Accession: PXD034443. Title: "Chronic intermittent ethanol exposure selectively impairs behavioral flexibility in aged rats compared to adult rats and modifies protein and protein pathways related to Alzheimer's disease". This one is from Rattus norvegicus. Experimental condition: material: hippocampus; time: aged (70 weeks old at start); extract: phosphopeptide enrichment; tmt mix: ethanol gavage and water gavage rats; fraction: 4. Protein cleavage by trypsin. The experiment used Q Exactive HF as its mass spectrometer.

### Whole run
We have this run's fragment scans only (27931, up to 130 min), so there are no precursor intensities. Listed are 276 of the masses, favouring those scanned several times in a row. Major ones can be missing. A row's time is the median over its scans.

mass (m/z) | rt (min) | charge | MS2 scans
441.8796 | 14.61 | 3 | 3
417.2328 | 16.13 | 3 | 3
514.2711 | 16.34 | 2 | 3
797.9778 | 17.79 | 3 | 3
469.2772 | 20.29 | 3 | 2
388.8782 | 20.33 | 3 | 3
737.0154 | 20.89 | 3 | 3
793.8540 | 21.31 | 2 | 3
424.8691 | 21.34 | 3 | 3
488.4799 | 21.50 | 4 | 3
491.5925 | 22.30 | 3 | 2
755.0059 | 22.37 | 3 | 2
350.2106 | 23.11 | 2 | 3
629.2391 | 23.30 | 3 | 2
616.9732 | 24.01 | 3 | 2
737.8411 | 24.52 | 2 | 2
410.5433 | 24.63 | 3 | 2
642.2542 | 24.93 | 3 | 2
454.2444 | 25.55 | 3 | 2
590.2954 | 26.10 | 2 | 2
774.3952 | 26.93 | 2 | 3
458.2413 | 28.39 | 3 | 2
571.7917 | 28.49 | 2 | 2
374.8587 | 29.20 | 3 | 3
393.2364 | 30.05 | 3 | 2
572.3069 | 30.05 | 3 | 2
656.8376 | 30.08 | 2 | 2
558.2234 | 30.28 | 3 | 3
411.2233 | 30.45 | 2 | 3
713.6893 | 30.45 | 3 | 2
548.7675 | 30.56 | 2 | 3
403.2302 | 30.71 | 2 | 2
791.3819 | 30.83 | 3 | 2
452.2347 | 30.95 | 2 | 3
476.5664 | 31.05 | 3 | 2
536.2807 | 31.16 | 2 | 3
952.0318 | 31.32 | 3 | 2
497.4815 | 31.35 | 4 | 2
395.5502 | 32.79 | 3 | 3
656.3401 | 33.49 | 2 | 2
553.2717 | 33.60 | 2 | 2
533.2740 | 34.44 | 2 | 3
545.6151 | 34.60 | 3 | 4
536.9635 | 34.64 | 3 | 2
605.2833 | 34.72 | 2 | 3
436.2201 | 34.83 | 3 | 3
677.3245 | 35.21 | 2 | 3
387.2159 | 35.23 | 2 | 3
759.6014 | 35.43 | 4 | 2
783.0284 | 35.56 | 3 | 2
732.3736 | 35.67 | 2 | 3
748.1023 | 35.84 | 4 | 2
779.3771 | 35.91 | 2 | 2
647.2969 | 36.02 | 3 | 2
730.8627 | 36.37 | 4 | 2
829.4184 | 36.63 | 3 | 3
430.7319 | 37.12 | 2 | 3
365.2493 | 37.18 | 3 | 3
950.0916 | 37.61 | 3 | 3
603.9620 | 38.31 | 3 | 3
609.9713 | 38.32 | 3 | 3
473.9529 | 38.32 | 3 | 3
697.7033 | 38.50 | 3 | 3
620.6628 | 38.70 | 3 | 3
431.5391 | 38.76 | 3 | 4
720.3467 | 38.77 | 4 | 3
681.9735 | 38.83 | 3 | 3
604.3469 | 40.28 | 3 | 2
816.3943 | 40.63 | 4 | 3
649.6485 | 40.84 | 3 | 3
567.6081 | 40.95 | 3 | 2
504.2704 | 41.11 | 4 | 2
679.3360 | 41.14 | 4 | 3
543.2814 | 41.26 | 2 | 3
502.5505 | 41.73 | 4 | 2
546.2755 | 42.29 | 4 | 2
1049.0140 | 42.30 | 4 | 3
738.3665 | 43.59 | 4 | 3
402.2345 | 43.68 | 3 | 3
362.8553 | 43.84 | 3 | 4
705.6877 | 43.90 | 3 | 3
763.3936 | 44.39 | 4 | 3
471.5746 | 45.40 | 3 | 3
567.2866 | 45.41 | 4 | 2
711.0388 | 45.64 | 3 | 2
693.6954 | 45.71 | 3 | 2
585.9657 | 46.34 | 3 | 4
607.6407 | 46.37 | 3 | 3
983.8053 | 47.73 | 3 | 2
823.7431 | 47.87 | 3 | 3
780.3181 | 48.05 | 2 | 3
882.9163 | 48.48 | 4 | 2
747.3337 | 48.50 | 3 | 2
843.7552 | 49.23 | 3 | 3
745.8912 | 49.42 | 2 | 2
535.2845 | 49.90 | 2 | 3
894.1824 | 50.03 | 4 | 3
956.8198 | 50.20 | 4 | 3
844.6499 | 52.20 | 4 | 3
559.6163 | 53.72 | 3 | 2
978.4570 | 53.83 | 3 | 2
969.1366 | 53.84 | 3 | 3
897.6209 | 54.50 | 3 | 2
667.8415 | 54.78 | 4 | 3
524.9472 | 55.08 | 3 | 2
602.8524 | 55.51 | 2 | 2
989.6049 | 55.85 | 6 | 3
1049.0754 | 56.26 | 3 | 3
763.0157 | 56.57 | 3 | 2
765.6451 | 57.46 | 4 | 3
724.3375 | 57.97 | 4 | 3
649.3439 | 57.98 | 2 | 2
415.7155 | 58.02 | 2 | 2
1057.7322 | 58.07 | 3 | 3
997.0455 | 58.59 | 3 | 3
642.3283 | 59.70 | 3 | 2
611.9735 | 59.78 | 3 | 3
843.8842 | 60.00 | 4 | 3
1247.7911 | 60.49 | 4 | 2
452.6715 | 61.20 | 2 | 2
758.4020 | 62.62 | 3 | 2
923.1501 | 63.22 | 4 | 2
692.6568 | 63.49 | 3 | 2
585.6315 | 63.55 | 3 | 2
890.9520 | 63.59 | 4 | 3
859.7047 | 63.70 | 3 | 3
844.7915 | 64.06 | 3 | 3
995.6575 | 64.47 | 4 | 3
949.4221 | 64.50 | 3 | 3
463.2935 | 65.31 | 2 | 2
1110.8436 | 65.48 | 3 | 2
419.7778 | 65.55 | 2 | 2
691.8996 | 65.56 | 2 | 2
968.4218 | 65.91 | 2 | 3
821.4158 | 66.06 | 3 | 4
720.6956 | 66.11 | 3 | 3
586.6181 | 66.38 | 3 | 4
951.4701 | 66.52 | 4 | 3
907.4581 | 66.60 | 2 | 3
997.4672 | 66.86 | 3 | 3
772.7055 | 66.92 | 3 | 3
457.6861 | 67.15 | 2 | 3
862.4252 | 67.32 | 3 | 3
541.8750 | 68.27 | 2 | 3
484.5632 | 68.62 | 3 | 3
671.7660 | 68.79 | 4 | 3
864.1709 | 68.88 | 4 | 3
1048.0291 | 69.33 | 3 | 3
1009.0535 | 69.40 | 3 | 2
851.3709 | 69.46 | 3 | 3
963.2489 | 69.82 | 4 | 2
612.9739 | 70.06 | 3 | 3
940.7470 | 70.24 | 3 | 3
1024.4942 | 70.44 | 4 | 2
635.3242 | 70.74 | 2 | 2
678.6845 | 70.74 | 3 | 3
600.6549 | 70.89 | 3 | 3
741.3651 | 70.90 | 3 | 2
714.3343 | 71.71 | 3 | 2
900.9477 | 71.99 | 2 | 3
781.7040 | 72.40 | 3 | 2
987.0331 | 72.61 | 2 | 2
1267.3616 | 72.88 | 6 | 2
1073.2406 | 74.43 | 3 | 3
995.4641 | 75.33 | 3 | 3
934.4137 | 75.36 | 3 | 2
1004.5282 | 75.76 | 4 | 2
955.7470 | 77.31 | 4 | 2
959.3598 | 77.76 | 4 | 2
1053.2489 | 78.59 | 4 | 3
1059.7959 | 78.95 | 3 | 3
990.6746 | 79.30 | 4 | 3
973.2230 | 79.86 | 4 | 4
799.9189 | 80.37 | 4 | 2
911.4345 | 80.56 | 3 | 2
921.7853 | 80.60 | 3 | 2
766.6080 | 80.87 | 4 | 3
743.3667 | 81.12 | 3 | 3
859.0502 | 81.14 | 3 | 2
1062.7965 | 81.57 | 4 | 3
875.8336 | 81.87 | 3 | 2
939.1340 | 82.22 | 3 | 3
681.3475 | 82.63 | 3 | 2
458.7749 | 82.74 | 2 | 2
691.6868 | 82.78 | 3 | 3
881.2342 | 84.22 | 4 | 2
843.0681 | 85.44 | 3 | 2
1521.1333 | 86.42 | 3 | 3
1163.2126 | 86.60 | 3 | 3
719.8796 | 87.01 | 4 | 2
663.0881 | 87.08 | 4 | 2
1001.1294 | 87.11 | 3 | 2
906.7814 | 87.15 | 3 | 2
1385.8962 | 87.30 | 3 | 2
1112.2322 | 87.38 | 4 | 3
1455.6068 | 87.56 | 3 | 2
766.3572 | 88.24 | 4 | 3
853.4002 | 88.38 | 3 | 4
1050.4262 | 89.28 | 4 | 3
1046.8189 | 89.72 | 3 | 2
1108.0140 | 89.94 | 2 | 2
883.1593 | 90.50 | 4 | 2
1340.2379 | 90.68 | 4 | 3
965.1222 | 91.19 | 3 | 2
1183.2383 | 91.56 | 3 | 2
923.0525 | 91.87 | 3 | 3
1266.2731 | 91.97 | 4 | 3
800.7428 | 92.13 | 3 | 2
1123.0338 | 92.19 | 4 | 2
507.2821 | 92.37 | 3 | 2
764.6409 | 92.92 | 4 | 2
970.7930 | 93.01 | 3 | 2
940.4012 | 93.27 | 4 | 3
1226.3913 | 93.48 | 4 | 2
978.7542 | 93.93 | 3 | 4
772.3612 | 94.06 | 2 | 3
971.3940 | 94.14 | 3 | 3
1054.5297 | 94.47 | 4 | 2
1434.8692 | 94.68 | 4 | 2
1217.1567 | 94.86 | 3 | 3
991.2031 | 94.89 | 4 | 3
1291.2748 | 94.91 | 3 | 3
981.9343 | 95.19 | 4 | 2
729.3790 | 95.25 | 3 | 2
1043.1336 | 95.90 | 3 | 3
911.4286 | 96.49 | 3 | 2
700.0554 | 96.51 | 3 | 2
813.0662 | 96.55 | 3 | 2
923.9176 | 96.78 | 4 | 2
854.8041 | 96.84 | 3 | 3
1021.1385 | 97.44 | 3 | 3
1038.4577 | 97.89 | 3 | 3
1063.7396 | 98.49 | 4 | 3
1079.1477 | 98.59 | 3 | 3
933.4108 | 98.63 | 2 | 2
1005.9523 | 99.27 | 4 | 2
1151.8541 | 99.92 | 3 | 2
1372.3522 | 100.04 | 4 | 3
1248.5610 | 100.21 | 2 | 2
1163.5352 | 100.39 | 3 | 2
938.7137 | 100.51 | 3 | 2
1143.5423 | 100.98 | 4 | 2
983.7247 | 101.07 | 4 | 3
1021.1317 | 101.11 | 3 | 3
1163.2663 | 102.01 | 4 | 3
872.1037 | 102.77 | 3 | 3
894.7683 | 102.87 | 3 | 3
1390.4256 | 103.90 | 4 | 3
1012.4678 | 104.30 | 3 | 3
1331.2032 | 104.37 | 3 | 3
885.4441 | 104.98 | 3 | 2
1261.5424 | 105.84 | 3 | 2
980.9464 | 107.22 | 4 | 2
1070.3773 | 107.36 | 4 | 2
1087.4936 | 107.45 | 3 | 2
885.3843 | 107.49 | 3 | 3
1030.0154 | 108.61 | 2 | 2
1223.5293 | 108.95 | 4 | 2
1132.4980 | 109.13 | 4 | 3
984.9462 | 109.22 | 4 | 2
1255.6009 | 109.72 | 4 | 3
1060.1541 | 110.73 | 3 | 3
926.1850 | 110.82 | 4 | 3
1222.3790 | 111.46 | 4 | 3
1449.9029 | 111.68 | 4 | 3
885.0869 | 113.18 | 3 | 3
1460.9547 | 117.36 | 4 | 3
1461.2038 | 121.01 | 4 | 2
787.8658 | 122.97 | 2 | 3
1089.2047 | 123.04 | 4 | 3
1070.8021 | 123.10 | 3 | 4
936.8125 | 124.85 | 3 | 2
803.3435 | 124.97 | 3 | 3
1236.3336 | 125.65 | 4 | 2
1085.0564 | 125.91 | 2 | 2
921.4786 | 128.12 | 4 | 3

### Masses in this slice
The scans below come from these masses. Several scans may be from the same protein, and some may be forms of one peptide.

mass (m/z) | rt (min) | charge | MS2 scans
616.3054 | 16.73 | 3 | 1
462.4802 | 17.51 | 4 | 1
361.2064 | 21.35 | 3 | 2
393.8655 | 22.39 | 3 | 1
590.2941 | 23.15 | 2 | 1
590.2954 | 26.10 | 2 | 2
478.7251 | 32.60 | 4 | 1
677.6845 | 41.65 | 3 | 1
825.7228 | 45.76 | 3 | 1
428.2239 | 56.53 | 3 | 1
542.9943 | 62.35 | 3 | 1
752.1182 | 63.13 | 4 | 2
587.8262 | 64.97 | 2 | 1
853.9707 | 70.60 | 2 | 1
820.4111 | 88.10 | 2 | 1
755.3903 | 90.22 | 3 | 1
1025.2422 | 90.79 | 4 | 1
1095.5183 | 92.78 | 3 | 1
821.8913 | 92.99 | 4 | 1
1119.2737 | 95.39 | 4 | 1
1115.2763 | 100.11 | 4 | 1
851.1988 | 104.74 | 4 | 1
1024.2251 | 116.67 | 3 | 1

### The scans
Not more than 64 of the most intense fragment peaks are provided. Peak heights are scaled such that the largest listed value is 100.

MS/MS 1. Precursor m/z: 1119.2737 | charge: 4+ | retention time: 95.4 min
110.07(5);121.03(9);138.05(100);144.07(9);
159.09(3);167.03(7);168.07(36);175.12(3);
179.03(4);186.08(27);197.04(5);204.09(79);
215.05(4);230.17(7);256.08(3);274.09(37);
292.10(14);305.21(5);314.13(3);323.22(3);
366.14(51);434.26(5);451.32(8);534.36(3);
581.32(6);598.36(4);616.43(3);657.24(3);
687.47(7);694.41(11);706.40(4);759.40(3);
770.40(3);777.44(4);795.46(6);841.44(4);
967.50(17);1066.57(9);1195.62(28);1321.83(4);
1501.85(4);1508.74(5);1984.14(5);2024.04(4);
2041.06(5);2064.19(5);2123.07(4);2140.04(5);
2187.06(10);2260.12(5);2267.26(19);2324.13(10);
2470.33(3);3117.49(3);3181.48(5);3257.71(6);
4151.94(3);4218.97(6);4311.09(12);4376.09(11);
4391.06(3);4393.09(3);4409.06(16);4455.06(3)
Top hit: [TMTpro]-EFITGDVEPTDAESAWHS[Phospho]ENEEDDK[TMTpro]LAGDM[Oxidation]K[TMTpro]
Estimated confidence: probable, 90%
Not ruled out: [TMTpro]-EFITGDVEPTDAES[Phospho]AWHSENEEDDK[TMTpro]LAGDM[Oxidation]K[TMTpro] - unlikely, 10%
The peaks do not settle the modification site.
From: Nucleosome assembly protein 1-like 4 (Nap1l4, Q5U2Z3)
Peak assignments (top candidate): immonium H 110.07 | immonium W 159.09 | cleaved tag 305.21 | PTD internal 314.13 | b1 434.26 | y1 451.32 | y2-CH4SO 534.36 | b2 581.32 | y2 598.36 | b3 694.41 | y4-CH4SO 706.40 | y4 770.40 | b4-H2O 777.44 | b4 795.46 | y5 841.44 | b6 967.50 | b7 1066.57 | b8 1195.62 | y8 1501.85 | b11 1508.74 | y14-H3PO4 2187.06 | y15-H3PO4 2324.13 | y23-H3PO4 3181.48

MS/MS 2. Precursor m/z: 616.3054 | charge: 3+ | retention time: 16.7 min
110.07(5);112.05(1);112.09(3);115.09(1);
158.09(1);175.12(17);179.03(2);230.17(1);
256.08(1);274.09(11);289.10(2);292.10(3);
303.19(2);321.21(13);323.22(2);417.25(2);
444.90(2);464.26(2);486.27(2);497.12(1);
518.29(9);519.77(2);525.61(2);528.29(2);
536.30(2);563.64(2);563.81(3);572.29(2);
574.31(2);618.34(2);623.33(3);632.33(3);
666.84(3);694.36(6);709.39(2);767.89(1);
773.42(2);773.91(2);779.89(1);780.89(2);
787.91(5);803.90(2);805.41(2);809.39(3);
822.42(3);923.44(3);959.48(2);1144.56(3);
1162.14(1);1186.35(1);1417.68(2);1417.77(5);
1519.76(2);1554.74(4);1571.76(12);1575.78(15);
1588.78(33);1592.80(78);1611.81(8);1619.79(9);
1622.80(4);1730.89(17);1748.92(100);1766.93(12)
Top hit: [TMTpro]-GSRGQHQAHS[Phospho]LER
Estimated confidence: probable, 90%
From: Myelin proteolipid protein (Plp1, P60203)
Peak assignments: immonium H 110.07 | immonium R-NH3 112.09 | y1-NH3 158.09 | y1 175.12 | b3++ 303.19 | y3 417.25 | b6++ 464.26 | y4-H3PO4 486.27 | b7-NH3++ 519.77 | b7++ 528.29 | b8++ 563.81 | y5-H3PO4 623.33 | b9++ 632.33 | b10-H3PO4++ 666.84 | y6-H3PO4 694.36 | b5-NH3 773.42 | b12-H3PO4++ 787.91 | y7-H3PO4 822.42 | y8-H3PO4 959.48 | y10-H3PO4 1144.56

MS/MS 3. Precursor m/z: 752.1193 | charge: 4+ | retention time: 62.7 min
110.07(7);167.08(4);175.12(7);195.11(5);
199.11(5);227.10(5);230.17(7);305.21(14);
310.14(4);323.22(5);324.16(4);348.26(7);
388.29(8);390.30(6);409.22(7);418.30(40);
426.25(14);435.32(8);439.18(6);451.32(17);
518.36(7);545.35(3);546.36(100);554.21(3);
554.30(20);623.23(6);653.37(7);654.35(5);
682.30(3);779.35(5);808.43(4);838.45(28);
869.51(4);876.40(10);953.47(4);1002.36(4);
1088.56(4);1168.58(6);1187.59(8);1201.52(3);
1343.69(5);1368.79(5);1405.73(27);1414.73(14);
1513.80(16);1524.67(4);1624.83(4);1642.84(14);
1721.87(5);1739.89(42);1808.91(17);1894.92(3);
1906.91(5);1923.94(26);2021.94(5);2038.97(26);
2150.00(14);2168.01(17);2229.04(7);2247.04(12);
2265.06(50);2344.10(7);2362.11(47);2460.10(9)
Top hit: [TMTpro]-LQPPEDDS[Phospho]PEVARPHN[Deamidated]GQVGAPPGR
Estimated confidence: probable, 90%
From: Protein phosphatase 1 regulatory subunit 16A (Ppp1r16a, A6HSC4)
Peak assignments: immonium H 110.07 | y1 175.12 | PP internal 195.11 | PE-CO internal 199.11 | PE internal 227.10 | cleaved tag 305.21 | PPE internal 324.16 | a1 390.30 | y4-NH3 409.22 | b1 418.30 | y4 426.25 | PPED internal 439.18 | a2 518.36 | b2 546.36 | PPEDD internal 554.21 | y6 554.30 | y7 653.37 | y9 838.45 | b5 869.51 | y10 953.47 | b8-H3PO4 1168.58 | y12 1187.59 | y13 1343.69 | y14 1414.73 | y15 1513.80 | y16-H2O 1624.83 | y16 1642.84 | y17-H2O 1721.87 | y17 1739.89 | y18-H3PO4 1808.91 | y19-H3PO4 1923.94 | y20-H3PO4 2038.97 | b16-H2O 2150.00 | b16 2168.01 | y22-H3PO4 2265.06 | y23-H3PO4 2362.11 | y23 2460.10

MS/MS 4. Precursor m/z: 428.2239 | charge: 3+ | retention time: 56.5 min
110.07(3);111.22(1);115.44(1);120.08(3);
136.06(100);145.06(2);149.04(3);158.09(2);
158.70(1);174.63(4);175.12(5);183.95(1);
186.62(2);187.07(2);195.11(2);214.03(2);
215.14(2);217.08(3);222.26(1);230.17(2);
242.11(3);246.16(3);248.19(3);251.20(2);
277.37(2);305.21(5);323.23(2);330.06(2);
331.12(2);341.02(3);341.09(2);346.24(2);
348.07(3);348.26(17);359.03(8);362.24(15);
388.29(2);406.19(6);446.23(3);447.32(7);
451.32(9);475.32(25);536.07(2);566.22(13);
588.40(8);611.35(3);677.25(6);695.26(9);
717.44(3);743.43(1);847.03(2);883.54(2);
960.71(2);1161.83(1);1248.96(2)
Top hit: [TMTpro]-GLLEC[Carbamidomethyl]C[Carbamidomethyl]AR
Estimated confidence: confident, 99%
From: Myelin proteolipid protein (Plp1, P60203)
Peak assignments: y1-NH3 158.09 | y1 175.12 | y2 246.16 | cleaved tag 305.21 | b1 362.24 | y3 406.19 | a2 447.32 | b2 475.32 | y4 566.22 | b3 588.40 | y5-H2O 677.25 | y5 695.26 | b4 717.44

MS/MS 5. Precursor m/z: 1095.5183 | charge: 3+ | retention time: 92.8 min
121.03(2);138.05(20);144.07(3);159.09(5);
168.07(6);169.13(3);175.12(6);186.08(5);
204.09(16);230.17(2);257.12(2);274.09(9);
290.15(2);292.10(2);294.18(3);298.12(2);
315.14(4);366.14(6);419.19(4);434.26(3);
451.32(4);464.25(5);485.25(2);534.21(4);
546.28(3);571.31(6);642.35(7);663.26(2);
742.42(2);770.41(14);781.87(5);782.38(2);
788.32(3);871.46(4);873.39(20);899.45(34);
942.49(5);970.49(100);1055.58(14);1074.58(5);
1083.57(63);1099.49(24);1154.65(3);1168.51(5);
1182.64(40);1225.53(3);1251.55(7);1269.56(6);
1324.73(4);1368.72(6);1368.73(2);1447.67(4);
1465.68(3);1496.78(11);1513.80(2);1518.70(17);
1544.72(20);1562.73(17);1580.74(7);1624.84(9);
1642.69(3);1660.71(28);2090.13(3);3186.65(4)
Top hit: [TMTpro]-EHAQEAIVWQQPPVTS[Phospho]PEPLEDEDR
Estimated confidence: confident, 98%
From: Protein phosphatase 1 regulatory subunit 16A (Ppp1r16a, A6HSC4)
Peak assignments: immonium W 159.09 | y1 175.12 | QQ internal 257.12 | y2 290.15 | PPV internal 294.18 | WQ internal 315.14 | y3 419.19 | b1 434.26 | y4 534.21 | b2 571.31 | b3 642.35 | y5 663.26 | a4 742.42 | b4 770.41 | y14-H3PO4++ 781.87 | a5 871.46 | y7 873.39 | b5 899.45 | a6 942.49 | b6 970.49 | a7 1055.58 | b7 1083.57 | y9 1099.49 | a8 1154.65 | y10-H3PO4 1168.51 | b8 1182.64 | y11-H3PO4 1269.56 | b9 1368.72 | y13-H3PO4 1465.68 | b10 1496.78 | y14-H3PO4 1562.73 | b11 1624.84 | y14-H2O 1642.69 | y14 1660.71

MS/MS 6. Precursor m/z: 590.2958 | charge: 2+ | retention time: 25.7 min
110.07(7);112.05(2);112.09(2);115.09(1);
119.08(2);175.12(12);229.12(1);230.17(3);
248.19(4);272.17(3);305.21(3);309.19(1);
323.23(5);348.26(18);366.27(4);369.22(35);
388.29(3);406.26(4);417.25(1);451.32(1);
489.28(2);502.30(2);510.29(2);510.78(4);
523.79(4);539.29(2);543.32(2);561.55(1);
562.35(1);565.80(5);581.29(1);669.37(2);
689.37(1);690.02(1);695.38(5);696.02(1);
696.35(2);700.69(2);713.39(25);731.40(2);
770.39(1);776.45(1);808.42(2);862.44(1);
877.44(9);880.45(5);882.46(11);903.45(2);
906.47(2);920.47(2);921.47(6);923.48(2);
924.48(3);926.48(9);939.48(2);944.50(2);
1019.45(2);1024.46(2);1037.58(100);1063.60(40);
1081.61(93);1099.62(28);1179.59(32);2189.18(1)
Top hit: [TMTpro]-THTS[Phospho]PPR
Estimated confidence: probable, 85%
Not ruled out: [TMTpro]-THT[Phospho]SPPR - unlikely, 5%
The peaks do not settle the modification site.
From: Hepatic and glial cell adhesion molecule (Hepacam, A0A8I6B3X3)
Peak assignments (top candidate): immonium H 110.07 | immonium R-NH3 112.09 | y1 175.12 | y2 272.17 | cleaved tag 305.21 | y3 369.22 | b1 406.26 | y5-H3PO4 539.29 | b2 543.32 | prec-H2O++ 581.29 | b4-H3PO4 713.39 | prec 1179.59

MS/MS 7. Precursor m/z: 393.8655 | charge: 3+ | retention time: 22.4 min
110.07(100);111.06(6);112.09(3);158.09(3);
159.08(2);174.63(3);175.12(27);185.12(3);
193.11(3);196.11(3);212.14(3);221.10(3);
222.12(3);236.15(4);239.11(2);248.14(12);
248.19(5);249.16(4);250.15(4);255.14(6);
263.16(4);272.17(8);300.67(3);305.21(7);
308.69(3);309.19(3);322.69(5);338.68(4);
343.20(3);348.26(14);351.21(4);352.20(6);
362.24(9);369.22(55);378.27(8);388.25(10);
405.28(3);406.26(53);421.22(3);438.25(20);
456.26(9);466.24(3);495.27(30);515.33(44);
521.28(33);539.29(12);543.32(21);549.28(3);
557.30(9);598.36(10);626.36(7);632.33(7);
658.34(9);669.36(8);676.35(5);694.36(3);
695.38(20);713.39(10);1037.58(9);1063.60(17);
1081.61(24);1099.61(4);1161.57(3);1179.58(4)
Same neutral mass as scan 6, at another charge, but 3 min earlier. Shared peaks include that scan's b1, b2, y1, y2 and y3.
Top hit: [TMTpro]-THTS[Phospho]PPR
Estimated confidence: probable, 85%
Not ruled out: [TMTpro]-THT[Phospho]SPPR - unlikely, 15%
The peaks do not settle the modification site.
From: Hepatic and glial cell adhesion molecule (Hepacam, A0A8I6B3X3)
Peak assignments (top candidate): immonium H 110.07 | immonium R-NH3 112.09 | y1-NH3 158.09 | y1 175.12 | y3++ 185.12 | HT-H2O internal 221.10 | HT internal 239.11 | y2-NH3 255.14 | b2-H2O++ 263.16 | y2 272.17 | cleaved tag 305.21 | b3++ 322.69 | y6-H3PO4++ 338.68 | y3-H2O 351.21 | y3-NH3 352.20 | y3 369.22 | a1 378.27 | b1 406.26 | y4-H3PO4 438.25 | a2 515.33 | y5-H3PO4 539.29 | b2 543.32 | b3-H2O 626.36 | y6-H3PO4 676.35 | b4-H3PO4 713.39 | prec 1179.58

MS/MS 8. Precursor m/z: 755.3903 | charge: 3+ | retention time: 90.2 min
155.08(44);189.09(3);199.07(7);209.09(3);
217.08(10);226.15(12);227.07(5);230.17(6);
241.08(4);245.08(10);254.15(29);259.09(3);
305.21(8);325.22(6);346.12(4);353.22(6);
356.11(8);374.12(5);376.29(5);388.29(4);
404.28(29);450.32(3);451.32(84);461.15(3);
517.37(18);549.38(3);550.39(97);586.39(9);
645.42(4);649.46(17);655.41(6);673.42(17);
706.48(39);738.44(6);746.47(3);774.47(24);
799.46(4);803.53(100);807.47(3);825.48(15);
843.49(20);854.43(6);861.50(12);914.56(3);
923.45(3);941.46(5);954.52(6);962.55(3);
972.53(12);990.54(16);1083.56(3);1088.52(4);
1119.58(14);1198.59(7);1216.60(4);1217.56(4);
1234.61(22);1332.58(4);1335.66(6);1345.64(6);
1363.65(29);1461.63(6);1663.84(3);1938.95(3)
Top hit: [TMTpro]-VLS[Phospho]STSEEDEPGVVK[TMTpro]
Estimated confidence: likely, 75%
Not ruled out: [TMTpro]-VLSS[Phospho]TSEEDEPGVVK[TMTpro] - unlikely, 20%
The peaks do not settle the modification site.
From: Nuclear receptor coactivator 7 (Ncoa7, F1LWN1)
Peak assignments (top candidate): PG internal 155.08 | ST internal 189.09 | SE-H2O internal 199.07 | SE internal 217.08 | ED-H2O internal 227.07 | EE-H2O internal 241.08 | ED internal 245.08 | PGV internal 254.15 | EE internal 259.09 | cleaved tag 305.21 | SEE internal 346.12 | PGVV internal 353.22 | EED-H2O internal 356.11 | EED internal 374.12 | a1 376.29 | b1 404.28 | y1 451.32 | SEED internal 461.15 | b2 517.37 | y2 550.39 | b3-H3PO4 586.39 | y3 649.46 | b4-H3PO4 673.42 | y4 706.48 | b5-H3PO4 774.47 | y5 803.53 | b5-H2O 854.43 | b6-H3PO4 861.50 | y6-H2O 914.56 | b6-H2O 941.46 | b7-H3PO4 990.54 | b7 1088.52 | b8-H3PO4 1119.58 | b8 1217.56 | b9-H3PO4 1234.61 | b9 1332.58 | b10-H3PO4 1363.65 | b10 1461.63

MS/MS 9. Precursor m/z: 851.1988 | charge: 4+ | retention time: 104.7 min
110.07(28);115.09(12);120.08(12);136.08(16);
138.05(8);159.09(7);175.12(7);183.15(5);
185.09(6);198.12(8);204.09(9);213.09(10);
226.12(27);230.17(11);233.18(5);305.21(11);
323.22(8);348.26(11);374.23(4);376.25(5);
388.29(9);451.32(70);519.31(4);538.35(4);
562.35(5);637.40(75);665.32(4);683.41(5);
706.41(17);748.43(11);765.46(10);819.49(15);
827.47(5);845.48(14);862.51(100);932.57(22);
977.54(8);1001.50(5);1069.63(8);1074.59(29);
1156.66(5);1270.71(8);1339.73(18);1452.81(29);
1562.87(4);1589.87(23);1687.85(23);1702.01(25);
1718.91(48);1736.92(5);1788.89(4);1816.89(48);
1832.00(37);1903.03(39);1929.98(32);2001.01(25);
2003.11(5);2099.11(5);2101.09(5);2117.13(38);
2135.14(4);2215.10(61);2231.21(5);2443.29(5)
Top hit: [TMTpro]-ATTQILHSNS[Phospho]IHELAVDLPDPQWK[TMTpro]
Estimated confidence: confident, 98%
From: Roundabout guidance receptor 2 (Robo2, A0ABK0LCL0)
Peak assignments: immonium H 110.07 | immonium W 159.09 | PD-CO internal 185.09 | PQ-CO internal 198.12 | PD internal 213.09 | PQ internal 226.12 | cleaved tag 305.21 | a1 348.26 | b1 376.25 | y1 451.32 | y2 637.40 | b4 706.41 | y3-NH3 748.43 | y3 765.46 | b5 819.49 | y4-NH3 845.48 | y4 862.51 | b6 932.57 | y5 977.54 | b7 1069.63 | y6 1074.59 | b8 1156.66 | b9 1270.71 | b10-H3PO4 1339.73 | b11-H3PO4 1452.81 | b12-H3PO4 1589.87 | b12 1687.85 | b13-H3PO4 1718.91 | a13 1788.89 | b13 1816.89 | b14-H3PO4 1832.00 | b15-H3PO4 1903.03 | b14 1929.98 | b15 2001.01 | b17-H3PO4 2117.13 | b17 2215.10

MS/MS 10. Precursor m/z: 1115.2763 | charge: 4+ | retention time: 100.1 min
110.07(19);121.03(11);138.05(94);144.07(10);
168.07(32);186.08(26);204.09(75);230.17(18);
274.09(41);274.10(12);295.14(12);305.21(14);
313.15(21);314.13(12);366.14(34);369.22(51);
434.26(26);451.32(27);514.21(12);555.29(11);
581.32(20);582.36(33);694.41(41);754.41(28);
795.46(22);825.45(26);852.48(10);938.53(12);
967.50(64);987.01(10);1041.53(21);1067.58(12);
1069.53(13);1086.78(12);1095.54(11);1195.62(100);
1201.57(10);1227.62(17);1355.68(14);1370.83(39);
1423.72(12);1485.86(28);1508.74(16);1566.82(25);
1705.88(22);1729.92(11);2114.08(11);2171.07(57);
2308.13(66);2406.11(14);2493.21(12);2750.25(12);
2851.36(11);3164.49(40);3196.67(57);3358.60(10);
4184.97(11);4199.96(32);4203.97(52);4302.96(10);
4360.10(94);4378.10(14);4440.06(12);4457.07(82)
Compared with scan 1, this peptide measures about 15.99 Da lighter. Recurring here: that scan's b1, b2, b3, b4, b6, b8, b11 and y1. Moved by the same mass: that scan's y2 to 582.36, y4 to 754.41, y5 to 825.45, y8 to 1485.86.
Top hit: [TMTpro]-EFITGDVEPTDAESAWHS[Phospho]ENEEDDK[TMTpro]LAGDMK[TMTpro]
Estimated confidence: probable, 95%
From: Nucleosome assembly protein 1-like 4 (Nap1l4, Q5U2Z3)
Peak assignments: immonium H 110.07 | TGD internal 274.10 | cleaved tag 305.21 | PTD internal 314.13 | b1 434.26 | y1 451.32 | PTDAE internal 514.21 | b2 581.32 | y2 582.36 | b3 694.41 | y4 754.41 | b4 795.46 | y5 825.45 | b5 852.48 | y6 938.53 | b6 967.50 | y12++ 987.01 | b8 1195.62 | y7 1370.83 | y8 1485.86 | b11 1508.74 | y10 1729.92 | y14-H3PO4 2171.07 | y15-H3PO4 2308.13 | y15 2406.11 | y18 2750.25

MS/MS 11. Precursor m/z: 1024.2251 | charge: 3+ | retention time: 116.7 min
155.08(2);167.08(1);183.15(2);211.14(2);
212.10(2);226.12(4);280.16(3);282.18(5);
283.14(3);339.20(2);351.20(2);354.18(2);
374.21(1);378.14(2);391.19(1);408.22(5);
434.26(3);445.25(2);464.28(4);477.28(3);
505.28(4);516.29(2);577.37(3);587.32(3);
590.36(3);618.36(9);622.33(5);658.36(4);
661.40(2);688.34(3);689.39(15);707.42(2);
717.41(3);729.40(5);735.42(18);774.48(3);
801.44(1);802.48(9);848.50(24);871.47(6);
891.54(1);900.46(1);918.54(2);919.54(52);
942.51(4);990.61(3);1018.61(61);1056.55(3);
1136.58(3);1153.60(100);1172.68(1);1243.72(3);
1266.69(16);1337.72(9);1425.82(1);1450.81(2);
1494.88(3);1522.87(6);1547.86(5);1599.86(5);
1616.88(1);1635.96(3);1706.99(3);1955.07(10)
Top hit: [TMTpro]-ETSLLAVPGALS[Phospho]PLAIPNAAAAAAAAAAGR
Estimated confidence: confident, 99%
From: Polypyrimidine tract-binding protein 2 (Ptbp2, Q66H20)
Peak assignments: PG internal 155.08 | PL-CO internal 183.15 | PL internal 211.14 | PN internal 212.10 | PGA internal 226.12 | PLA internal 282.18 | PNA internal 283.14 | PGAL internal 339.20 | PNAA internal 354.18 | y4 374.21 | LS[Phospho]P internal 378.14 | b1 434.26 | y5 445.25 | y6 516.29 | y7 587.32 | b3 622.33 | y8 658.36 | a4 707.42 | b4-H2O 717.41 | y9 729.40 | b4 735.42 | b5 848.50 | y11 871.47 | a6 891.54 | b6 919.54 | y12 942.51 | a7 990.61 | b7 1018.61 | y13 1056.55 | y14-NH3 1136.58 | y14 1153.60 | b9 1172.68 | b10 1243.72 | y15 1266.69 | y16 1337.72 | b12-H3PO4 1425.82 | y17 1450.81 | b13-H3PO4 1522.87 | y18 1547.86 | y19-H3PO4 1616.88 | b14-H3PO4 1635.96 | b15-H3PO4 1706.99 | y23-H3PO4 1955.07

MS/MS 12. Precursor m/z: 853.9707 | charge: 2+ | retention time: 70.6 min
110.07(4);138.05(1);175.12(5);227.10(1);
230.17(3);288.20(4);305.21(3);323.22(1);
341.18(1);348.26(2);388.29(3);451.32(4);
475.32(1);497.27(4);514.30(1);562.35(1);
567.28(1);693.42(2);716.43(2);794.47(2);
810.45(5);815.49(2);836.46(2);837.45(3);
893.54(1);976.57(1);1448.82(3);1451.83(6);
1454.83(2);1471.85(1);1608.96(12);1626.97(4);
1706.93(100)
Top hit: [TMTpro]-GLSAT[Phospho]VTGGQK[TMTpro]
Estimated confidence: likely, 80%
Not ruled out: [TMTpro]-GLS[Phospho]ATVTGGQK[TMTpro] - unlikely, 10%
The peaks do not settle the modification site.
From: Myelin proteolipid protein (Plp1, P60203)
Peak assignments (top candidate): cleaved tag 305.21 | y1 451.32 | b2 475.32 | b3 562.35 | y4 693.42 | b5-H3PO4 716.43 | y5 794.47 | b6-H3PO4 815.49 | y6 893.54 | y7-H3PO4 976.57 | prec 1706.93

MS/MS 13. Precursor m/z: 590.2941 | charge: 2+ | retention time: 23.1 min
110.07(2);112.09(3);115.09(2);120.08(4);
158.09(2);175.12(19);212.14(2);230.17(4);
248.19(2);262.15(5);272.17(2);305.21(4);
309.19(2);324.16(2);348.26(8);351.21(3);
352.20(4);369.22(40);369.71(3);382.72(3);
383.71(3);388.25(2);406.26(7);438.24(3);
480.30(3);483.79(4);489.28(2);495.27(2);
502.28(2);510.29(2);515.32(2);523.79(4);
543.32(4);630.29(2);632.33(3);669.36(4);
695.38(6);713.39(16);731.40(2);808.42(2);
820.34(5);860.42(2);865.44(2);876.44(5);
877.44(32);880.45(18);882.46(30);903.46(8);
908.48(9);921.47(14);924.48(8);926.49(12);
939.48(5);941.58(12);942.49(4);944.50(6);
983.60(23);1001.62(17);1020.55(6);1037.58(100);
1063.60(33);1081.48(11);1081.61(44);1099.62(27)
Same neutral mass as scan 7, in a different charge state. Shared peaks include scan 7's b1, b2, y1, y2 and y3.
Top hit: [TMTpro]-THTS[Phospho]PPR
Estimated confidence: confident, 98%
From: Hepatic and glial cell adhesion molecule (Hepacam, A0A8I6B3X3)
Peak assignments: immonium H 110.07 | immonium R-NH3 112.09 | y1-NH3 158.09 | y1 175.12 | y2 272.17 | cleaved tag 305.21 | y3-H2O 351.21 | y3-NH3 352.20 | y3 369.22 | b1 406.26 | y4-H3PO4 438.24 | a2 515.32 | b2 543.32 | b4-H3PO4 713.39

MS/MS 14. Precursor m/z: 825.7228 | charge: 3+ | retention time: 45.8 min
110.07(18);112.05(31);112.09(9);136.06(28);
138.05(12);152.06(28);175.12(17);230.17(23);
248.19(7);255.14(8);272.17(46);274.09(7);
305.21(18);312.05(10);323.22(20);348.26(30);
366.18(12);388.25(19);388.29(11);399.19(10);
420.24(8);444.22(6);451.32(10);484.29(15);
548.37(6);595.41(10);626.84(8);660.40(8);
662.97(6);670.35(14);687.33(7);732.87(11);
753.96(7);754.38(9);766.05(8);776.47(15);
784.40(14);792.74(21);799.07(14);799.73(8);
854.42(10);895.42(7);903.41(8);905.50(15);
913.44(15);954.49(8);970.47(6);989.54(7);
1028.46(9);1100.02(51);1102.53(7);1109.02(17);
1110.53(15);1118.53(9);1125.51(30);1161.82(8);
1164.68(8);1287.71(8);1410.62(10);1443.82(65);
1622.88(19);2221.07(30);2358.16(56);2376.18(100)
Top hit: [TMTpro]-DK[TMTpro]DSS[Phospho]EPDENPATEPR
Estimated confidence: possible, 55%
Not ruled out: [TMTpro]-DK[TMTpro]DS[Phospho]SEPDENPATEPR - possible, 45%
The peaks do not settle the modification site.
From: Hepatic and glial cell adhesion molecule (Hepacam, A0A8I6B3X3)
Peak assignments (top candidate): immonium R-NH3 112.09 | y1 175.12 | y2-NH3 255.14 | y2 272.17 | cleaved tag 305.21 | PATE internal 399.19 | b1 420.24 | b3++ 484.29 | b6-H3PO4++ 626.84 | y6 670.35 | b8-H3PO4++ 732.87 | y7 784.40 | b10-H3PO4++ 854.42 | y8-H2O 895.42 | b10++ 903.41 | y8 913.44 | y9 1028.46 | y10 1125.51 | y13-H3PO4 1410.62

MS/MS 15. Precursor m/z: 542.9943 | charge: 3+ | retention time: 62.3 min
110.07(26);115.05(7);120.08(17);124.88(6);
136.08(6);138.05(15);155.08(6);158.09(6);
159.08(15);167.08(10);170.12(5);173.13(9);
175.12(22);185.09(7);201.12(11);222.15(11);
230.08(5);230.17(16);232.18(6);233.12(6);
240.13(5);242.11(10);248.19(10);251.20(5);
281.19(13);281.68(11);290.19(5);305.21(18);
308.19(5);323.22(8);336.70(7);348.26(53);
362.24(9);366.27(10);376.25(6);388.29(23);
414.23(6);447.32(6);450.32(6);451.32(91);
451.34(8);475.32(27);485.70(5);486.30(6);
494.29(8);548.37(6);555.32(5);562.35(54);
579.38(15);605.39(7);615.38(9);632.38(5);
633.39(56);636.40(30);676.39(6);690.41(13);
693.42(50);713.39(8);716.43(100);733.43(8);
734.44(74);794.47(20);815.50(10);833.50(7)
Top hit: [TMTpro]-GLSATVTGGQK[TMTpro]
Estimated confidence: confident, 99%
From: Myelin proteolipid protein (Plp1, P60203)
Peak assignments: GG internal 115.05 | SA internal 159.08 | LS-CO internal 173.13 | LS internal 201.12 | y2-NH3++ 281.68 | y2++ 290.19 | cleaved tag 305.21 | b1 362.24 | a2 447.32 | y1 451.32 | b2 475.32 | b3 562.35 | y2 579.38 | a4 605.39 | b4-H2O 615.38 | b4 633.39 | y3 636.40 | y4-NH3 676.39 | y4 693.42 | b5-H2O 716.43 | b5 734.44 | y5 794.47 | b6-H2O 815.50 | b6 833.50

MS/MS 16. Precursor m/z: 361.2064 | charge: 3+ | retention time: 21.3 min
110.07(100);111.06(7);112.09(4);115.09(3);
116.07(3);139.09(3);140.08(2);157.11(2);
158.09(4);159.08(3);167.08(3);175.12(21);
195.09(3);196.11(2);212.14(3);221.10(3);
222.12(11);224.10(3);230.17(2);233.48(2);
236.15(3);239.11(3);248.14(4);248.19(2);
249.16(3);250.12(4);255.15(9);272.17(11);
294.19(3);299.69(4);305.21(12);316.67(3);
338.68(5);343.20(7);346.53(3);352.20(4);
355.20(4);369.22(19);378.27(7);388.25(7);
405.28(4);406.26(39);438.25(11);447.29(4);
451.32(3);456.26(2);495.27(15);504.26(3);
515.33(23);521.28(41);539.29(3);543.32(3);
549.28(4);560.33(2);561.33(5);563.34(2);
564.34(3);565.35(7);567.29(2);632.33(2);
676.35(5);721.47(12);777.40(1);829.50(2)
Compared with scan 13, the neutral mass is about 97.98 Da lighter. The peaks in common include scan 13's b1, b2, y1, y2 and y3.
Top hit: [TMTpro]-THT[Dehydrated]SPPR
Estimated confidence: possible, 55%
Not ruled out: [TMTpro]-THTS[Dehydrated]PPR - unlikely, 30%
The peaks do not settle the modification site.
From: Hepatic and glial cell adhesion molecule (Hepacam, A0A8I6B3X3)
Peak assignments (top candidate): immonium H 110.07 | immonium R-NH3 112.09 | y1-H2O 157.11 | y1-NH3 158.09 | y1 175.12 | HT[Dehydrated] internal 221.10 | y2-NH3 255.15 | y2 272.17 | cleaved tag 305.21 | y6++ 338.68 | y3-NH3 352.20 | prec-H2O+++ 355.20 | y3 369.22 | a1 378.27 | b1 406.26 | y4-H2O 438.25 | y4 456.26 | a2 515.33 | y5-H2O 521.28 | y5 539.29 | b2 543.32 | y6 676.35

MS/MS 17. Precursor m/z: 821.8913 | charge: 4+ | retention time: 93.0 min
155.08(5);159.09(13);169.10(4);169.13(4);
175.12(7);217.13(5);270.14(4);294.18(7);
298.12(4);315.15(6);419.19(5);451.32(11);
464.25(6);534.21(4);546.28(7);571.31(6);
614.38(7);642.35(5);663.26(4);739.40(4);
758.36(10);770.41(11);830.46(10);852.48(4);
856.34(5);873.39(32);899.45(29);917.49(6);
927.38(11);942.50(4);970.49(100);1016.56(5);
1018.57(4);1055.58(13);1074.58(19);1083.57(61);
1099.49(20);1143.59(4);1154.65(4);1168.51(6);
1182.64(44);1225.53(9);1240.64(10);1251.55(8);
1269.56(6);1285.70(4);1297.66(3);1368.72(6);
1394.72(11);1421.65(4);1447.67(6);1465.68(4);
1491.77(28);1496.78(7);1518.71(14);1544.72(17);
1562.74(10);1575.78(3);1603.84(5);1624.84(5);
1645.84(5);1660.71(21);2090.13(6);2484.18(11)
Same neutral mass as scan 5, at another charge and at about the same time. Recurring here: that scan's b11, y1, y3, y4, y5, y7, y9 and y14.
Top hit: [TMTpro]-EHAQEAIVWQQPPVTS[Phospho]PEPLEDEDR
Estimated confidence: probable, 95%
From: Protein phosphatase 1 regulatory subunit 16A (Ppp1r16a, A6HSC4)
Peak assignments: immonium W 159.09 | y1 175.12 | PPV internal 294.18 | WQ internal 315.15 | y3 419.19 | y4 534.21 | b2 571.31 | b3 642.35 | y5 663.26 | b4 770.41 | y7 873.39 | b5 899.45 | a6 942.50 | b6 970.49 | a7 1055.58 | b7 1083.57 | y9 1099.49 | a8 1154.65 | y10-H3PO4 1168.51 | b8 1182.64 | y11-H3PO4 1269.56 | b9 1368.72 | y13-H3PO4 1465.68 | b10 1496.78 | y14-H3PO4 1562.74 | b11 1624.84 | y14 1660.71

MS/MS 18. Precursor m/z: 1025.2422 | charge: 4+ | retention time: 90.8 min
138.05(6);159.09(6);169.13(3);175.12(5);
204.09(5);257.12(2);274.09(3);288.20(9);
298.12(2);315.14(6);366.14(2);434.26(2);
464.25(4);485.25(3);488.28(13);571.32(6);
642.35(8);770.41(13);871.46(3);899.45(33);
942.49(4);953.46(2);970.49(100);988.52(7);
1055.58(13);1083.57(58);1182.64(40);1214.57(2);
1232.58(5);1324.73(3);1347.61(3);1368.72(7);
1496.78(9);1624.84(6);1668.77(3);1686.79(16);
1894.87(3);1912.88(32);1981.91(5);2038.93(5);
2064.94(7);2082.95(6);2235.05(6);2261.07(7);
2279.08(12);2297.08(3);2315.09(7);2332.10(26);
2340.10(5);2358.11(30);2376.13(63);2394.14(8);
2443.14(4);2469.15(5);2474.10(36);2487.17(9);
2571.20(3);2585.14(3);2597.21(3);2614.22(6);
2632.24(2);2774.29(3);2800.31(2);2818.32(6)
Compared with scan 17, the neutral mass is about 813.40 Da heavier. Recurring here: that scan's b5, b6, b7, b8, b9, b10, b11 and y1. Shifted by that mass: scan 17's y3 to 1232.58 (y10 here), y4 to 1347.61 (y11 here), y7 to 1686.79 (y14 here), y9 to 1912.88 (y16 here), y14 to 2474.10 (y21 here).
Top hit: [TMTpro]-EHAQEAIVWQQPPVTS[Phospho]PEPLEDEDRQTDAELR
Estimated confidence: probable, 95%
From: Protein phosphatase 1 regulatory subunit 16A (Ppp1r16a, A6HSC4)
Peak assignments: immonium W 159.09 | y1 175.12 | QQ internal 257.12 | y2 288.20 | WQ internal 315.14 | b1 434.26 | y4 488.28 | b2 571.32 | b3 642.35 | b4 770.41 | a5 871.46 | b5 899.45 | a6 942.49 | b6-NH3 953.46 | b6 970.49 | y8 988.52 | a7 1055.58 | b7 1083.57 | b8 1182.64 | y10-H2O 1214.57 | y10 1232.58 | y11 1347.61 | b9 1368.72 | b10 1496.78 | b11 1624.84 | y14-H2O 1668.77 | y14 1686.79 | y16-H2O 1894.87 | y16 1912.88 | y17-H3PO4 1981.91 | y18-H3PO4 2082.95 | y20-H3PO4 2279.08 | y21-H3PO4 2376.13 | b18-H2O 2394.14 | y21 2474.10 | y22-NH3 2585.14 | y23-H3PO4 2632.24 | y24-H3PO4 2818.32

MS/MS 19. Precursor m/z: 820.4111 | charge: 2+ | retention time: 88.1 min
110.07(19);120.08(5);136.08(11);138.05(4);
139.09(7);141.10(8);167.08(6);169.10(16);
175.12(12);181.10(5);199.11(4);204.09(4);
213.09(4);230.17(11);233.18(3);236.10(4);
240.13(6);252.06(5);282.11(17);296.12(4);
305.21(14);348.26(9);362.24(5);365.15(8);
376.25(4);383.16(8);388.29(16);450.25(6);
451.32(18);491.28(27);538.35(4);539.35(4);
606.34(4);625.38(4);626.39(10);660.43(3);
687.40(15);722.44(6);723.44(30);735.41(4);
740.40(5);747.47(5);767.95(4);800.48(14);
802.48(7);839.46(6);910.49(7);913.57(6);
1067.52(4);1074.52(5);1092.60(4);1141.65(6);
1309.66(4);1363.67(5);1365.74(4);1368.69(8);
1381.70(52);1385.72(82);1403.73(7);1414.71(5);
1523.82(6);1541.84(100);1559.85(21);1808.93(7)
Top hit: [TMTpro]-GLSNYAVT[Phospho]FQR
Estimated confidence: probable, 90%
From: Roundabout guidance receptor 2 (Robo2, A0ABK0LCL0)
Peak assignments: immonium F 120.08 | immonium Y 136.08 | y1 175.12 | cleaved tag 305.21 | b1 362.24 | y3 450.25 | b5 839.46 | b6 910.49 | y9-H3PO4 1067.52 | b8-H3PO4 1092.60

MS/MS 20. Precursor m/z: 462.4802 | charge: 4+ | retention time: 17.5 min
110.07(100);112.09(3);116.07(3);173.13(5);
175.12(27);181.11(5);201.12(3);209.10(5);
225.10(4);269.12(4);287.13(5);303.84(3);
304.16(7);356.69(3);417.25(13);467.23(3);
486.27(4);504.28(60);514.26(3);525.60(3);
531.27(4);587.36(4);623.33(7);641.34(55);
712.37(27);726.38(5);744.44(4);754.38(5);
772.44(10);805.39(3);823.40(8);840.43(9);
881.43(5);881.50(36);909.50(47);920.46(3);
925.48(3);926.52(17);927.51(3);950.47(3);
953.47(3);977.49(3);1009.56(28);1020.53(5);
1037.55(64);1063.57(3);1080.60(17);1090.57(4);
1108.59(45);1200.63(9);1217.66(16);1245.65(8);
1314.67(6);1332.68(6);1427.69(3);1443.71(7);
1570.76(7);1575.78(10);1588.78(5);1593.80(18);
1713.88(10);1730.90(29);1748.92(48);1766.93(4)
Top hit: [TMTpro]-GS[Phospho]RGQHQAHSLER
Estimated confidence: confident, 99%
From: Myelin proteolipid protein (Plp1, P60203)
Peak assignments: immonium H 110.07 | immonium R-NH3 112.09 | SL-CO internal 173.13 | y1 175.12 | AH-CO internal 181.11 | SL internal 201.12 | AH internal 209.10 | HS internal 225.10 | y2-NH3 287.13 | y2 304.16 | y6++ 356.69 | y3 417.25 | HSLE internal 467.23 | y4-H2O 486.27 | y4 504.28 | b3-H3PO4 587.36 | y5-H2O 623.33 | y5 641.34 | y6 712.37 | b5-H3PO4 772.44 | y7-NH3 823.40 | y7 840.43 | b6-H3PO4 909.50 | y8 977.49 | b7-H3PO4 1037.55 | b8-H3PO4 1108.59 | b9-H3PO4 1245.65 | b10-H3PO4 1332.68

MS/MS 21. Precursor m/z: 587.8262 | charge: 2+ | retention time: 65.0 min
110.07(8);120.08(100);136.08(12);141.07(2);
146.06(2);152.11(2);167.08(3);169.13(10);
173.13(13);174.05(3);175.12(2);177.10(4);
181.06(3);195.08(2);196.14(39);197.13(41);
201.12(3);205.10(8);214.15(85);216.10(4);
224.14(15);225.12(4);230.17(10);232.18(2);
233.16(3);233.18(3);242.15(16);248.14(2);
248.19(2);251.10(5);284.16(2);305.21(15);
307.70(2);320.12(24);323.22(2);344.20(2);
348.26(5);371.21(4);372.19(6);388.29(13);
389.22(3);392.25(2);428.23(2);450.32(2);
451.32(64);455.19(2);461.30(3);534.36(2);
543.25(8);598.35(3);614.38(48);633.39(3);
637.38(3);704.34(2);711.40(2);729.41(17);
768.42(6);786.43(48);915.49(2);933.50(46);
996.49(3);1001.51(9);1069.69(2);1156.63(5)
Top hit: QIFGDYK[TMTpro]
Estimated confidence: confident, 99%
From: Myelin proteolipid protein (Plp1, P60203)
Peak assignments: immonium F 120.08 | immonium Y 136.08 | FG-CO internal 177.10 | FG internal 205.10 | a2 214.15 | b2-H2O 224.14 | b2-NH3 225.12 | b2 242.15 | cleaved tag 305.21 | FGD internal 320.12 | b3-H2O 371.21 | b3-NH3 372.19 | b3 389.22 | b4-H2O 428.23 | y1 451.32 | b5-H2O 543.25 | y2 614.38 | y3-H2O 711.40 | y3 729.41 | y4-H2O 768.42 | y4 786.43 | y5-H2O 915.49 | y5 933.50

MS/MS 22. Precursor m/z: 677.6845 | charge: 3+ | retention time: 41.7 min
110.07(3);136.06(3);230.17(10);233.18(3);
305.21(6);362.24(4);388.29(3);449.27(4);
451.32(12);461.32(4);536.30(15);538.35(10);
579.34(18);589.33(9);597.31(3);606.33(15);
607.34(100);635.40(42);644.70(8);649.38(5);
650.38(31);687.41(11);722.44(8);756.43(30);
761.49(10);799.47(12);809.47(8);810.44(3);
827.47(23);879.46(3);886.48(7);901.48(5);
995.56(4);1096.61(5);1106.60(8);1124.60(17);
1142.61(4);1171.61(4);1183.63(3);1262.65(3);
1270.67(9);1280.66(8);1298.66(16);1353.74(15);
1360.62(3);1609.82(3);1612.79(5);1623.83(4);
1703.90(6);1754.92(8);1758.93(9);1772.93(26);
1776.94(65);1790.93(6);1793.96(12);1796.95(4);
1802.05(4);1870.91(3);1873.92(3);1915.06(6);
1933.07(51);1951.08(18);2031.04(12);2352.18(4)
Top hit: [TMTpro]-RPES[Phospho]APAESSPSK[TMTpro]
Estimated confidence: confident, 99%
From: Son of sevenless homolog 1 (Drosophila) (Sos1, A6H9Q3)
Peak assignments: cleaved tag 305.21 | y1 451.32 | b1 461.32 | y2 538.35 | y9++ 589.33 | y3 635.40 | b3 687.41 | y4 722.44 | b4-H3PO4 756.43 | y5 809.47 | b5-H3PO4 827.47 | b7-H3PO4 995.56 | y8 1106.60 | b8-H3PO4 1124.60 | b10-H3PO4 1298.66 | prec 2031.04

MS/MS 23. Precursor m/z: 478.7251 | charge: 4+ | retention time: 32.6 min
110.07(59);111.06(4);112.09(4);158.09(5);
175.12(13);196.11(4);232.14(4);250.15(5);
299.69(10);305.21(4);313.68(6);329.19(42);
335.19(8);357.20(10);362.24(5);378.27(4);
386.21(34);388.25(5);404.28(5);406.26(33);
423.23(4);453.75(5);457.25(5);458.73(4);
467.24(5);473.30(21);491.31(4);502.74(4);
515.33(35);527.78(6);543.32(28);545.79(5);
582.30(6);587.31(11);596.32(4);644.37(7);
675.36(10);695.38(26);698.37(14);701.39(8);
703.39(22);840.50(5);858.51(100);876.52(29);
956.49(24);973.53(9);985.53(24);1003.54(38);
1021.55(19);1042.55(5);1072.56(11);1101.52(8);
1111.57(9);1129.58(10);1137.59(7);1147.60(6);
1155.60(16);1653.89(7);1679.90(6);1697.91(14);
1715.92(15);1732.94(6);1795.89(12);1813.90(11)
Against scan 6, this peptide measures about 732.29 Da heavier. Shared peaks include that scan's b1, b2 and y1. Moved by the same mass: scan 6's y3 to 1101.52 (y10 here).
Top hit: [TMTpro]-THTS[Phospho]PPRAPSS[Phospho]PGR
Estimated confidence: possible, 60%
Not ruled out: [TMTpro]-THTS[Phospho]PPRAPS[Phospho]SPGR - unlikely, 15%; [TMTpro]-THT[Phospho]SPPRAPSS[Phospho]PGR - unlikely, 15%
The peaks do not settle the modification site.
From: Hepatic and glial cell adhesion molecule (Hepacam, A0A8I6B3X3)
Peak assignments (top candidate): immonium H 110.07 | immonium R-NH3 112.09 | y1-NH3 158.09 | y1 175.12 | y2 232.14 | cleaved tag 305.21 | b3-H2O++ 313.68 | y3 329.19 | b4-H3PO4++ 357.20 | a1 378.27 | b1 406.26 | y9-H3PO4++ 453.75 | y9++ 502.74 | a2 515.33 | b2 543.32 | y6-H3PO4 582.30 | b3 644.37 | y10-H3PO4 1003.54 | y10 1101.52

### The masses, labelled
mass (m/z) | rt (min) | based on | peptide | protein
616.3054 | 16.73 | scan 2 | [TMTpro]-GSRGQHQAHS[Phospho]LER | Plp1
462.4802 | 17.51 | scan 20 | [TMTpro]-GS[Phospho]RGQHQAHSLER | Plp1
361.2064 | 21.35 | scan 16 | [TMTpro]-THT[Dehydrated]SPPR (site uncertain) | Hepacam
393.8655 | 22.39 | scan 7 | [TMTpro]-THTS[Phospho]PPR (site uncertain) | Hepacam
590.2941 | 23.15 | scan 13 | [TMTpro]-THTS[Phospho]PPR | Hepacam
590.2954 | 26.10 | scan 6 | [TMTpro]-THTS[Phospho]PPR (site uncertain) | Hepacam
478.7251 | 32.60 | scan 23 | [TMTpro]-THTS[Phospho]PPRAPSS[Phospho]PGR (site uncertain) | Hepacam
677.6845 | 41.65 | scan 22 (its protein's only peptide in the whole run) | [TMTpro]-RPES[Phospho]APAESSPSK[TMTpro] | Sos1 (rests on one peptide)
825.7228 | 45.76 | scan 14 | [TMTpro]-DK[TMTpro]DSS[Phospho]EPDENPATEPR (site uncertain) | Hepacam
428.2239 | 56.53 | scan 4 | [TMTpro]-GLLEC[Carbamidomethyl]C[Carbamidomethyl]AR | Plp1
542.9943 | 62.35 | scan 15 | [TMTpro]-GLSATVTGGQK[TMTpro] | Plp1
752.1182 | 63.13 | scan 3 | [TMTpro]-LQPPEDDS[Phospho]PEVARPHN[Deamidated]GQVGAPPGR | Ppp1r16a
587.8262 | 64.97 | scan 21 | QIFGDYK[TMTpro] | Plp1
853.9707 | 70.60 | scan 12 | [TMTpro]-GLSAT[Phospho]VTGGQK[TMTpro] (site uncertain) | Plp1
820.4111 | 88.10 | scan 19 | [TMTpro]-GLSNYAVT[Phospho]FQR | Robo2
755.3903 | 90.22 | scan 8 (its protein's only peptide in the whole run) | [TMTpro]-VLS[Phospho]STSEEDEPGVVK[TMTpro] (site uncertain) | Ncoa7 (rests on one peptide)
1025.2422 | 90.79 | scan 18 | [TMTpro]-EHAQEAIVWQQPPVTS[Phospho]PEPLEDEDRQTDAELR | Ppp1r16a
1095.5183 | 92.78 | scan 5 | [TMTpro]-EHAQEAIVWQQPPVTS[Phospho]PEPLEDEDR | Ppp1r16a
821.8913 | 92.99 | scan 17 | [TMTpro]-EHAQEAIVWQQPPVTS[Phospho]PEPLEDEDR | Ppp1r16a
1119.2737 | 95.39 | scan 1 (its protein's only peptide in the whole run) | [TMTpro]-EFITGDVEPTDAESAWHS[Phospho]ENEEDDK[TMTpro]LAGDM[Oxidation]K[TMTpro] (site uncertain) | Nap1l4 (rests on one peptide)
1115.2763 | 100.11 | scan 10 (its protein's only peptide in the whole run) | [TMTpro]-EFITGDVEPTDAESAWHS[Phospho]ENEEDDK[TMTpro]LAGDMK[TMTpro] | Nap1l4 (rests on one peptide)
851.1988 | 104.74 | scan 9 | [TMTpro]-ATTQILHSNS[Phospho]IHELAVDLPDPQWK[TMTpro] | Robo2
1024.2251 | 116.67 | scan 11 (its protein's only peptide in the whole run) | [TMTpro]-ETSLLAVPGALS[Phospho]PLAIPNAAAAAAAAAAGR | Ptbp2 (rests on one peptide)

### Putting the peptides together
- Scans 2, 4, 12, 15, 20 and 21: 4 peptides of Myelin proteolipid protein (Plp1, P60203). These scans cover residues 2-9, 99-105, 112-122 and 125-137 of its 277 residues.
- Scans 3, 5, 17 and 18: 3 peptides of Protein phosphatase 1 regulatory subunit 16A (Ppp1r16a, A6HSC4). These scans cover residues 365-421 of its 525 residues.
- Scans 6, 7, 13, 14, 16 and 23: 3 peptides of Hepatic and glial cell adhesion molecule (Hepacam, A0A8I6B3X3). These scans cover residues 317-332 and 376-389 of its 418 residues.
- Scans 9 and 19: 2 peptides of Roundabout guidance receptor 2 (Robo2, A0ABK0LCL0). These scans cover residues 889-899 and 1025-1048 of its 1554 residues.